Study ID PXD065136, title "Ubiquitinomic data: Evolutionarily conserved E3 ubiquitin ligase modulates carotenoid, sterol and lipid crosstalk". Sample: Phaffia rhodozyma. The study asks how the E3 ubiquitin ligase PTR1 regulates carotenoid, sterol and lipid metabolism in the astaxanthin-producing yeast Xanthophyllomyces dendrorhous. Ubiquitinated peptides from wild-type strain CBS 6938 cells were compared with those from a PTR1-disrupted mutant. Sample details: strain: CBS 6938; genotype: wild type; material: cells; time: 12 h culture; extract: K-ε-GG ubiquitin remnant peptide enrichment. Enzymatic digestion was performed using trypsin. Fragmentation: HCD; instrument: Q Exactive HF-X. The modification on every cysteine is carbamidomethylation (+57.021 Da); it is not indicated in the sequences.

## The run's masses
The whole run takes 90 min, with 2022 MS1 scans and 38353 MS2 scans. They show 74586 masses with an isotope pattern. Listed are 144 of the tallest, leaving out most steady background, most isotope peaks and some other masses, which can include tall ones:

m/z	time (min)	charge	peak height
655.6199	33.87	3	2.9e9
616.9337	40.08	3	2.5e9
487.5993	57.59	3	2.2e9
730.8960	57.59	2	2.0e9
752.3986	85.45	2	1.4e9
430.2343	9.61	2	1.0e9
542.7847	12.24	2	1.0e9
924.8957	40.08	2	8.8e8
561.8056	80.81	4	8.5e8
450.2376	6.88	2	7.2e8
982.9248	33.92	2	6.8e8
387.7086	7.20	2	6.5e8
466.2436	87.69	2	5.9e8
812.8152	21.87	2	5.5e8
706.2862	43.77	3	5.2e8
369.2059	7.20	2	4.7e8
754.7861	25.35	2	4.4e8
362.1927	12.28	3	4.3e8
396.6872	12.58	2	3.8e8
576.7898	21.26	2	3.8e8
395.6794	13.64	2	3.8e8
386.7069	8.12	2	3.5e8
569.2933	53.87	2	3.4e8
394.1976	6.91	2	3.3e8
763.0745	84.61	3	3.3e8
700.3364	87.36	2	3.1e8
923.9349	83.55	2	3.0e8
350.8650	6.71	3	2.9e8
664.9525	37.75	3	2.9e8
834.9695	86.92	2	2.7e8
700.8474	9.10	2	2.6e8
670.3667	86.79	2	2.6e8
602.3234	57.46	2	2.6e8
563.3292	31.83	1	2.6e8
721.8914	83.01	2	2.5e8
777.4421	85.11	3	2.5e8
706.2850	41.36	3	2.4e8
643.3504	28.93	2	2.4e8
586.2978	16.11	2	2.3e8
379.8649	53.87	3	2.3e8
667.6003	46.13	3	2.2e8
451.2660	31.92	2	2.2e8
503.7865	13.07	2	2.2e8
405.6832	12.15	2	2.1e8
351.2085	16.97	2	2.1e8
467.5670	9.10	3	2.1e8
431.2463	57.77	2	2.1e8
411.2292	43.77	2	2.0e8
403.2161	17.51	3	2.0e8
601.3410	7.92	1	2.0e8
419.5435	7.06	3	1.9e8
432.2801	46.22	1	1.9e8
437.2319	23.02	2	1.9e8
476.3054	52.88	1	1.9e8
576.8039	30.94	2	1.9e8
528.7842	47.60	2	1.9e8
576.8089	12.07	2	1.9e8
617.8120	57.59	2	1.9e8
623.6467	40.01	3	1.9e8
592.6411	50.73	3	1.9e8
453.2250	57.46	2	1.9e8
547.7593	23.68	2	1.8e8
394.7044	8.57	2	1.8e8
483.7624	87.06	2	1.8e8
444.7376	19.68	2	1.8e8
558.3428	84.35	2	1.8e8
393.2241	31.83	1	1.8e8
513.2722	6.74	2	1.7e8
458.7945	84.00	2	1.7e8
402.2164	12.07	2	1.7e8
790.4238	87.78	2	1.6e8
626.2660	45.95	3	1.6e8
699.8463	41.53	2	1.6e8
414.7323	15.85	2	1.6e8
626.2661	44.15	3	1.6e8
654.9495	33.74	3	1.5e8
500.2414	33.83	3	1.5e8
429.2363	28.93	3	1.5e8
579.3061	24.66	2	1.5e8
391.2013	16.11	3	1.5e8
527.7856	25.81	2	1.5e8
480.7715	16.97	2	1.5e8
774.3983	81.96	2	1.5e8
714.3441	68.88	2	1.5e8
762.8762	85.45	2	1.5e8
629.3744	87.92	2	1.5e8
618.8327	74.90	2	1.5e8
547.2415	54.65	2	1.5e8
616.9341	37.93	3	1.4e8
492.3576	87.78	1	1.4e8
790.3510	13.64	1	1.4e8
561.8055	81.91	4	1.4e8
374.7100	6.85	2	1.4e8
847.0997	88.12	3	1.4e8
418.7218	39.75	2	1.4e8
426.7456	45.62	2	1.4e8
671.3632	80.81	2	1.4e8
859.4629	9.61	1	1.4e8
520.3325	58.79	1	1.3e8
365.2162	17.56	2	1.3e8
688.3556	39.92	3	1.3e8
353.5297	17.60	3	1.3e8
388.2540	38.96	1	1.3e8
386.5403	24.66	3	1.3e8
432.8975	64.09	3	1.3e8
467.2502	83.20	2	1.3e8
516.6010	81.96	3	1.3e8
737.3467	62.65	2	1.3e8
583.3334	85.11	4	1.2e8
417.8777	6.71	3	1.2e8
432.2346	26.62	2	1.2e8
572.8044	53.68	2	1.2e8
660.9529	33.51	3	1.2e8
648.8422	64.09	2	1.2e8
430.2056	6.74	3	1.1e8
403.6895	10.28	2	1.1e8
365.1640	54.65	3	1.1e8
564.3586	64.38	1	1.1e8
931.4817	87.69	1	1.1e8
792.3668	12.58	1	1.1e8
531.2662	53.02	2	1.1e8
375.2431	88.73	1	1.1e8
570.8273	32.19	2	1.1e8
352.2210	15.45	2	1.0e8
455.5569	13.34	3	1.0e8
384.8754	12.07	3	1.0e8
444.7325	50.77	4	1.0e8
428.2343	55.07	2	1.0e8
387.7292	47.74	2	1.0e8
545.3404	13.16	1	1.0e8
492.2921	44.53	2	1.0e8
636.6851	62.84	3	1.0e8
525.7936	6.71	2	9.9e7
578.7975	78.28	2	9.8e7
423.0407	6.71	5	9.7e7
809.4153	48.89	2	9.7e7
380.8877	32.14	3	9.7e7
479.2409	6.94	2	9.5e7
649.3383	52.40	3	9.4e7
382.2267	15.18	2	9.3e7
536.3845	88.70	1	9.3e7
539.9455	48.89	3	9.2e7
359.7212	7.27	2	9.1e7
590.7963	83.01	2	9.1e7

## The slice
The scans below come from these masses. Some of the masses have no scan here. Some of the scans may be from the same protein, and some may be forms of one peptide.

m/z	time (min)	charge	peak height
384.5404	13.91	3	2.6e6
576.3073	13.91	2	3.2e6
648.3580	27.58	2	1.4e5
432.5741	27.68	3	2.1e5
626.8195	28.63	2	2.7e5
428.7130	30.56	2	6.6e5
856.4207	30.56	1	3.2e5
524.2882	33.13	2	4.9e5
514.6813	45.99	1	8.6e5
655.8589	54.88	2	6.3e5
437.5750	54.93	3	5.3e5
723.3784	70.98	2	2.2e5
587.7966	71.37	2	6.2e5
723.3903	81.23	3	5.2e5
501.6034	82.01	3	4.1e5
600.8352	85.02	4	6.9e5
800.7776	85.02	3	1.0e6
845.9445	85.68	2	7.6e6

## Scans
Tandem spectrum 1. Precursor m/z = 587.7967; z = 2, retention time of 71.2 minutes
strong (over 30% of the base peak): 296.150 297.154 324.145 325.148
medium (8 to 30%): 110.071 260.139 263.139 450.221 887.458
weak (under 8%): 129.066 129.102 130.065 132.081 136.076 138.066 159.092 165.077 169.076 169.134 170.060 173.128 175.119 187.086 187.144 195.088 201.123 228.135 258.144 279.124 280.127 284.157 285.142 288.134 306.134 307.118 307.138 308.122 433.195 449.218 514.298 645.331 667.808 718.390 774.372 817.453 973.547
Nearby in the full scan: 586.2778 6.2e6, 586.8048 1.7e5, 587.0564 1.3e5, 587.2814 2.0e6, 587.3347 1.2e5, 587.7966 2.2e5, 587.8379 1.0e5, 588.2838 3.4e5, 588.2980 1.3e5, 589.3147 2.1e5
Best candidate: TWLENIQDR
Certainty: good
Other possibilities: none close
Source protein: RNA helicase (A0A0F7SPE9, Phaffia rhodozyma)
Matched peaks:
159.09 → imm. W
175.12 → y1
260.14 → a2
288.13 → b2
645.33 → y5
774.37 → y6
887.46 → y7

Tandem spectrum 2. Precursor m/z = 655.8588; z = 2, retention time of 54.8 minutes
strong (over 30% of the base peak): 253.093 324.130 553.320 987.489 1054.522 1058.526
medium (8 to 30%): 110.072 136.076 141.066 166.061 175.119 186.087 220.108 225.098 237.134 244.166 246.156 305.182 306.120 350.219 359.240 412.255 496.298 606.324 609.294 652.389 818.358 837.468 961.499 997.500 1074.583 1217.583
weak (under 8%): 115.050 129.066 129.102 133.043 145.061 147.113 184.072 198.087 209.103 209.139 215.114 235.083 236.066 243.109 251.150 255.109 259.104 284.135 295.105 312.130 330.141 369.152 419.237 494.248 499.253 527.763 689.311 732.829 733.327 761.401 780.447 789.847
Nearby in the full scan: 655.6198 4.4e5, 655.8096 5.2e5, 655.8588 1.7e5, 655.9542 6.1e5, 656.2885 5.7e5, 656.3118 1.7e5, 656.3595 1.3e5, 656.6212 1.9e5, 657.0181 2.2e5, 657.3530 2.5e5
Best candidate: VHLSELGYPAPK
Certainty: firm
Other possibilities: none close
Source protein: NADH-cytochrome b5 reductase (CBR.1, A0A0S2RS17, Phaffia rhodozyma)
Matched peaks:
110.07 → imm. H
129.10 → y1-H2O
136.08 → imm. Y
147.11 → y1
209.14 → a2
237.13 → b2
244.17 → y2
350.22 → b3
412.26 → y4
419.24 → b4-H2O
606.32 → y11 2+
961.50 → y9
1074.58 → y10
Probable co-eluting peptide: GGAGSGGGSCYGCGQVGHLAR, charge 3, m/z 655.62; its peaks: b2 115.05, y1 175.12, b3 186.09, b4 243.11, y2 246.16, b5 330.14, y3 359.24, y4 496.30, y5 553.32, y6 652.39, y7 780.45, y8 837.47, y9 997.50, y10 1054.52, y11 1217.58

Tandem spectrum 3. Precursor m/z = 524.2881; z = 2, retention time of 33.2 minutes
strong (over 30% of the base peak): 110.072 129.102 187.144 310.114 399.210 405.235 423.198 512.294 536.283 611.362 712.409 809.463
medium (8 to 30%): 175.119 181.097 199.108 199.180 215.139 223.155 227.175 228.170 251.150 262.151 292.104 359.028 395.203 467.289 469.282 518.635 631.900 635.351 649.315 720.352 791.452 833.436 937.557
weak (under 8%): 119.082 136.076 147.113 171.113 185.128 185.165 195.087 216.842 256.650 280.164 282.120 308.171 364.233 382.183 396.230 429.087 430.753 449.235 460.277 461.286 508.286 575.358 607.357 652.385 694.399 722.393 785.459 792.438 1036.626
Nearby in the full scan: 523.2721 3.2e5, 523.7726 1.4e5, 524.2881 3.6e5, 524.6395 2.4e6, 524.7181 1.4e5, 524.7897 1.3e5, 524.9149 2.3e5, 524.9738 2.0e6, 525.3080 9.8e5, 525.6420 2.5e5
Best candidate: TLLAAETGSGK
Certainty: good
Other possibilities: none close
Source protein: RNA helicase (A0A0F7SPE9, Phaffia rhodozyma)
Matched peaks:
129.10 → y1-H2O
147.11 → y1
187.14 → a2
215.14 → b2
449.24 → y5
649.32 → y7
720.35 → y8
833.44 → y9

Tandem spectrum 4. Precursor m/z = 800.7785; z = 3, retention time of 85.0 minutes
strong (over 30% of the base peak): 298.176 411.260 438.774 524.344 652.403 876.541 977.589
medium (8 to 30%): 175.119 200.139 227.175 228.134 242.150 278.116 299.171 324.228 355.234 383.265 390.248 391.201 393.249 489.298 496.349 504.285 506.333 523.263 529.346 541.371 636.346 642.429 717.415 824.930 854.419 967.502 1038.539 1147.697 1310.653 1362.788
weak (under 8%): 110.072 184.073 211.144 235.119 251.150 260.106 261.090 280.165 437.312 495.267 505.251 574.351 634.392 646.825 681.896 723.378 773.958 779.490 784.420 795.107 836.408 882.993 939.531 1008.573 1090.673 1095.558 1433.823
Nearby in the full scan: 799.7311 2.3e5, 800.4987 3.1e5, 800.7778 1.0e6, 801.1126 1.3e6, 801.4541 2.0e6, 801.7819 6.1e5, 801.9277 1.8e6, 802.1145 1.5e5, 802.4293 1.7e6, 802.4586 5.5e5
Best candidate: NLASHLSMIAGGTGITPHLQIIR
Certainty: firm
Other possibilities: none close
Source protein: NADH-cytochrome b5 reductase (CBR.1, A0A0S2RS17, Phaffia rhodozyma)
Matched peaks:
110.07 → imm. H
175.12 → y1
200.14 → a2
227.18 → int II
228.13 → b2
235.12 → int PH
242.15 → int LQ
251.15 → int HL
299.17 → b3
355.23 → int LQI
390.25 → y6 2+
438.77 → y7 2+
489.30 → y8 2+
495.27 → a5
505.25 → b5-H2O
523.26 → b5
529.35 → y4
574.35 → y10 2+
636.35 → b6
642.43 → y5
646.83 → b14-H2O 2+
681.90 → y13 2+
717.42 → y14 2+
723.38 → b7
773.96 → y15 2+
779.49 → y6
795.11 → p-NH3 3+
836.41 → b8-H2O
854.42 → b8
876.54 → y7
882.99 → y17 2+
939.53 → y18 2+
967.50 → b9
977.59 → y8
1038.54 → b10
1090.67 → y9
1095.56 → b11
1147.70 → y10
1310.65 → b14
1362.79 → y13
1433.82 → y14

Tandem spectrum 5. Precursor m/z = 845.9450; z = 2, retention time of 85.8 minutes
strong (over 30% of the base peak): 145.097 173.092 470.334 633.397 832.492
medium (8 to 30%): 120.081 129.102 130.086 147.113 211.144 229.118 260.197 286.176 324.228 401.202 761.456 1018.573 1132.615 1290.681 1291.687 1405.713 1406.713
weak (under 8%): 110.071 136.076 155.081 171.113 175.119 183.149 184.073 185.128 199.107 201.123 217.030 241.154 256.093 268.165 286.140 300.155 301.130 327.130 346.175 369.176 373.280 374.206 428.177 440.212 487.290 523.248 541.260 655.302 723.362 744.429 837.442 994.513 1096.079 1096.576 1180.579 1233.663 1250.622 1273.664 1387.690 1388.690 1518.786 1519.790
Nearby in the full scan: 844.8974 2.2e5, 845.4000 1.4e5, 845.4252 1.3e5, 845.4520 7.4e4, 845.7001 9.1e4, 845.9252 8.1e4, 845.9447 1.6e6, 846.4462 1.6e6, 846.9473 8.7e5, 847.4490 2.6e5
Best candidate: TALDGTNWAQYPLIK
Certainty: firm
Other possibilities: none close
Source protein: NADH-cytochrome b5 reductase (CBR.1, A0A0S2RS17, Phaffia rhodozyma)
Matched peaks:
129.10 → y1-H2O
130.09 → y1-NH3
136.08 → imm. Y
145.10 → a2
147.11 → y1
155.08 → b2-H2O
173.09 → b2
183.15 → int PL-CO
185.13 → int AL
201.12 → int LD-CO
211.14 → int PL
229.12 → int LD
260.20 → y2
268.17 → b3-H2O
286.14 → int LDG
286.18 → b3
300.16 → int ALD
301.13 → int NW
324.23 → int PLI
373.28 → y3
374.21 → int YPL
401.20 → b4
440.21 → b5-H2O
470.33 → y4
487.29 → int YPLI
541.26 → b6-H2O
633.40 → y5
655.30 → b7-H2O
744.43 → y6-NH3
761.46 → y6
832.49 → y7
1018.57 → y8
1132.62 → y9
1233.66 → y10
1273.66 → y11-NH3
1290.68 → y11
1291.69 → y11 13C
1387.69 → y12-H2O
1388.69 → y12-NH3
1405.71 → y12
1406.71 → y12 13C
1518.79 → y13
1519.79 → y13 13C

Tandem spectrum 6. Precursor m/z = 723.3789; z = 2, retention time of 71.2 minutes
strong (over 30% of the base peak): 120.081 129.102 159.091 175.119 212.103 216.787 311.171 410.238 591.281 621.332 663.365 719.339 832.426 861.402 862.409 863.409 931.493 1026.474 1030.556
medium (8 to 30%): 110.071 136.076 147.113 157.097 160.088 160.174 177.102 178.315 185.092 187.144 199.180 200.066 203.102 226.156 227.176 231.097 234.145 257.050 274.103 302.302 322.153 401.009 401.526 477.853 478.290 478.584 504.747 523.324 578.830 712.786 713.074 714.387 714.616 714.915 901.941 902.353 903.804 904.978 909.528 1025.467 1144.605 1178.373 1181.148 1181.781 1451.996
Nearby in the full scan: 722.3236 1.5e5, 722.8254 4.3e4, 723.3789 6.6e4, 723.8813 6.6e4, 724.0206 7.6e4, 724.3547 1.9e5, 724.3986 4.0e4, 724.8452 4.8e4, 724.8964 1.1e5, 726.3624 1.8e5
Best candidate: GFPNVVIQSASGNR
Certainty: firm
Other possibilities: none close
Source protein: RNA helicase (A0A0F7SPE9, Phaffia rhodozyma)
Matched peaks:
120.08 → imm. F
175.12 → y1
177.10 → a2
311.17 → int PNV
410.24 → int PNVV
523.32 → int PNVVI
591.28 → y6
621.33 → y12 2+
719.34 → y7
832.43 → y8
931.49 → y9
1030.56 → y10
1144.61 → y11

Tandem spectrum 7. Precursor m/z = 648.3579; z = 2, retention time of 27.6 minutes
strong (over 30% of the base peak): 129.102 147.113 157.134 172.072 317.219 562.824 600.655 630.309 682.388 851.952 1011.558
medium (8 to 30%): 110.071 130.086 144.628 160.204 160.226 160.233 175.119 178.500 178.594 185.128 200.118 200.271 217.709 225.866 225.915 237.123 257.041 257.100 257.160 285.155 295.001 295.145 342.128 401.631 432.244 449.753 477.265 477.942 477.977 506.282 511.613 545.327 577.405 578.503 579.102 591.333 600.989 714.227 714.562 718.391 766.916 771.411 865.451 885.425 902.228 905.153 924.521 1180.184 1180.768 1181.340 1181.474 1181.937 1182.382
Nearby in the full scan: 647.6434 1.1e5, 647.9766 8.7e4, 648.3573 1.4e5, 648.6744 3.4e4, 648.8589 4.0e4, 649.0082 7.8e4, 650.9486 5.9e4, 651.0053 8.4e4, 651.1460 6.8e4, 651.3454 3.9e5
Best candidate: GNISK[GG]HIDGLK
Certainty: firm
Other possibilities: none close
Source protein: NADH-cytochrome b5 reductase (CBR.1, A0A0S2RS17, Phaffia rhodozyma)
Matched peaks:
110.07 → imm. H
129.10 → y1-H2O
130.09 → y1-NH3
147.11 → y1
172.07 → b2
257.16 → a3
285.16 → b3
317.22 → y3
432.24 → y4
506.28 → y8 2+
545.33 → y5
562.82 → y9 2+
682.39 → y6
924.52 → y7
1011.56 → y8

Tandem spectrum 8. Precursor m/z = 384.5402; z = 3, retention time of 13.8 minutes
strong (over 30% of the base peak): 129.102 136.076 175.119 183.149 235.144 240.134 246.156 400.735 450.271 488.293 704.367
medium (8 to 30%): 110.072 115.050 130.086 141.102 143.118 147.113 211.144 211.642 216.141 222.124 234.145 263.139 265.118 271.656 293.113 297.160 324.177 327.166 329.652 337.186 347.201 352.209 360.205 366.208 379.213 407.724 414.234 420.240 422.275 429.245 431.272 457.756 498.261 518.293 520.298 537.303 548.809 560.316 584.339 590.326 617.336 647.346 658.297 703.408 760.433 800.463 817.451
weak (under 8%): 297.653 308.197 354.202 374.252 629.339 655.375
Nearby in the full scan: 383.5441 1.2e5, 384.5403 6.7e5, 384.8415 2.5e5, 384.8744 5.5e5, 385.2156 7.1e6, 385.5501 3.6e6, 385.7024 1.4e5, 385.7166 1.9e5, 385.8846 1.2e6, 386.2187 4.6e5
Best candidate: VYEK[GG]GNISK
Certainty: firm
Other possibilities: none close
Source protein: NADH-cytochrome b5 reductase (CBR.1, A0A0S2RS17, Phaffia rhodozyma)
Matched peaks:
129.10 → y1-H2O
130.09 → y1-NH3
136.08 → imm. Y
147.11 → y1
234.15 → y2
235.14 → a2
263.14 → b2
297.16 → y7 3+
518.29 → y5
760.43 → y6

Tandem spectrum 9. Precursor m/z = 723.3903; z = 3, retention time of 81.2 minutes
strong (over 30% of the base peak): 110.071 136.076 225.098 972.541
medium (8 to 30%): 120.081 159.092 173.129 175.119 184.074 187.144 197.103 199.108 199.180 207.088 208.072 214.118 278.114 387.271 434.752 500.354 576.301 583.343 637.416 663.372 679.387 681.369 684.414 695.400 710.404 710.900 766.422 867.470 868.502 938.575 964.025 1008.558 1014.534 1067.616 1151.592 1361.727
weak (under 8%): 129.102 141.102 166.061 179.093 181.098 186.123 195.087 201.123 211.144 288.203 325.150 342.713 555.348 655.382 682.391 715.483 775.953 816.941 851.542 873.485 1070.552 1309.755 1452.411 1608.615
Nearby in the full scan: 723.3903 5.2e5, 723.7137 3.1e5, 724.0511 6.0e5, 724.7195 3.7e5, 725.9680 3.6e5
Best candidate: SHPTLTGLPIHFTSPPVRPN
Certainty: good
Other possibilities: none close
Source protein: RNA helicase (A0A0F7SPE9, Phaffia rhodozyma)
Matched peaks:
110.07 → imm. H
120.08 → imm. F
181.10 → int PT-H2O
197.10 → a2
199.11 → int PT
207.09 → b2-H2O
211.14 → int LP
225.10 → b2
576.30 → y10 2+
583.34 → int PTLTGL
679.39 → y6
681.37 → y12 2+
766.42 → y7
816.94 → y15 2+
867.47 → y8
873.49 → y16 2+
964.03 → y18-NH3 2+
972.54 → y18 2+
1014.53 → y9
1151.59 → y10
1361.73 → y12

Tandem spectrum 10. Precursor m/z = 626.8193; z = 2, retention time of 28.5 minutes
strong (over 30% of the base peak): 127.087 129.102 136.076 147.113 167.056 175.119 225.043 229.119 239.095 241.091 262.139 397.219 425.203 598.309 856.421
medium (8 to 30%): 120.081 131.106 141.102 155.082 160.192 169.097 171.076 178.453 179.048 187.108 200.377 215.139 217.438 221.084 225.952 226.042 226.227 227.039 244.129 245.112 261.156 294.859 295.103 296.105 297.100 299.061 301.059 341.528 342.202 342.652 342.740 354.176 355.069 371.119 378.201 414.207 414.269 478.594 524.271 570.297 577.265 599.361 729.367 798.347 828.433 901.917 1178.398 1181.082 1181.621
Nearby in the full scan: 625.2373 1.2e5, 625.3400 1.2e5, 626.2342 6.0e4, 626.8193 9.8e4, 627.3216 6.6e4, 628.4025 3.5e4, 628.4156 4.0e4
Best candidate: GPK[GG]GQFVYDK
Certainty: firm
Other possibilities: none close
Source protein: NADH-cytochrome b5 reductase (CBR.1, A0A0S2RS17, Phaffia rhodozyma)
Matched peaks:
120.08 → imm. F
127.09 → a2
129.10 → y1-H2O
136.08 → imm. Y
147.11 → y1
155.08 → b2
244.13 → y2-H2O
245.11 → y2-NH3
262.14 → y2
397.22 → b3
425.20 → y3
524.27 → y4
598.31 → y9 2+
729.37 → b6
828.43 → b7
856.42 → y7

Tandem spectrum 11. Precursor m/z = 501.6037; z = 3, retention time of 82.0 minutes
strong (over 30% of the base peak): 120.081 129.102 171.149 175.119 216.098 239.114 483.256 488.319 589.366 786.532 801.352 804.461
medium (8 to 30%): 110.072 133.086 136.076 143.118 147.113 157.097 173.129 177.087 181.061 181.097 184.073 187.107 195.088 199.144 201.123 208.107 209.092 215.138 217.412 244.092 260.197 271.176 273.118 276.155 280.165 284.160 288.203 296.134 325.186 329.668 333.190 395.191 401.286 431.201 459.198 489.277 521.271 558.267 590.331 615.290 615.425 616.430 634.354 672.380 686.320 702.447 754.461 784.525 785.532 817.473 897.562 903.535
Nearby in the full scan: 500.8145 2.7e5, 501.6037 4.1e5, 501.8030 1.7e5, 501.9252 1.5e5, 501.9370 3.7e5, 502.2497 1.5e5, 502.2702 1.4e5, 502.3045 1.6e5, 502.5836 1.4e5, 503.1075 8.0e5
Best candidate: THGYVGADLTSLIR
Certainty: firm
Other possibilities: none close
Source protein: AAA-type ATPase (A0A0F7SMW7, Phaffia rhodozyma)
Matched peaks:
110.07 → imm. H
136.08 → imm. Y
175.12 → y1
239.11 → b2
244.09 → int GAD
271.18 → y2-NH3
288.20 → y2
296.13 → b3
401.29 → y3
431.20 → a4
459.20 → b4
488.32 → y4
558.27 → b5
589.37 → y5
615.29 → b6
686.32 → b7
702.45 → y6
801.35 → b8
817.47 → y7

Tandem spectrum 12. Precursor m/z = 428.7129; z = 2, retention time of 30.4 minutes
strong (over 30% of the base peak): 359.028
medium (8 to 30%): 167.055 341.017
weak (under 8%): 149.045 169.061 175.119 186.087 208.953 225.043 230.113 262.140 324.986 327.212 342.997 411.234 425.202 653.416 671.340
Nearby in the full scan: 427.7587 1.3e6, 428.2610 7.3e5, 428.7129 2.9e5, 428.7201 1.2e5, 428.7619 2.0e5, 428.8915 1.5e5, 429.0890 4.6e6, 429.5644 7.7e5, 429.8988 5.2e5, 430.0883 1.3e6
Best candidate: GQFVYDK
Certainty: good
Other possibilities: none close
Source protein: NADH-cytochrome b5 reductase (CBR.1, A0A0S2RS17, Phaffia rhodozyma)
Matched peaks:
169.06 → b2-NH3
186.09 → b2
262.14 → y2
425.20 → y3
671.34 → y5

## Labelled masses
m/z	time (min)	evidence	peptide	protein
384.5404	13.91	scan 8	VYEK[GG]GNISK	CBR.1
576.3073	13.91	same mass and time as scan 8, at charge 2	VYEK[GG]GNISK	CBR.1
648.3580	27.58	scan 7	GNISK[GG]HIDGLK	CBR.1
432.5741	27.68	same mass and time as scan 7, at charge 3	GNISK[GG]HIDGLK	CBR.1
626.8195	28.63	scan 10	GPK[GG]GQFVYDK	CBR.1
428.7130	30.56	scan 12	GQFVYDK	CBR.1
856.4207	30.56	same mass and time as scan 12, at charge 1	GQFVYDK	CBR.1
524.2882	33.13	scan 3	TLLAAETGSGK	RNA helicase (A0A0F7SPE9)
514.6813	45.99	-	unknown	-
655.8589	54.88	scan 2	VHLSELGYPAPK	CBR.1
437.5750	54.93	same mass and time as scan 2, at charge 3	VHLSELGYPAPK	CBR.1
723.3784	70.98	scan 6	GFPNVVIQSASGNR	RNA helicase (A0A0F7SPE9)
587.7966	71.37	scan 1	TWLENIQDR	RNA helicase (A0A0F7SPE9)
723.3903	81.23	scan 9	SHPTLTGLPIHFTSPPVRPN	RNA helicase (A0A0F7SPE9)
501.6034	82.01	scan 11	THGYVGADLTSLIR	AAA-type ATPase (A0A0F7SMW7)
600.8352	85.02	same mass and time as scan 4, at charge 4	NLASHLSMIAGGTGITPHLQIIR	CBR.1
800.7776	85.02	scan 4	NLASHLSMIAGGTGITPHLQIIR	CBR.1
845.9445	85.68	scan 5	TALDGTNWAQYPLIK	CBR.1

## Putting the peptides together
- Scans 1, 3, 6 and 9: 4 peptides of RNA helicase (A0A0F7SPE9, Phaffia rhodozyma). These scans cover residues 153-172, 243-253, 416-424 and 589-602 of its 755 residues.
- Scans 2, 4, 5, 7, 8, 10 and 12: 7 peptides of NADH-cytochrome b5 reductase (CBR.1, A0A0S2RS17, Phaffia rhodozyma). These scans cover residues 39-53, 116-130, 139-171 and 266-277 of its 289 residues.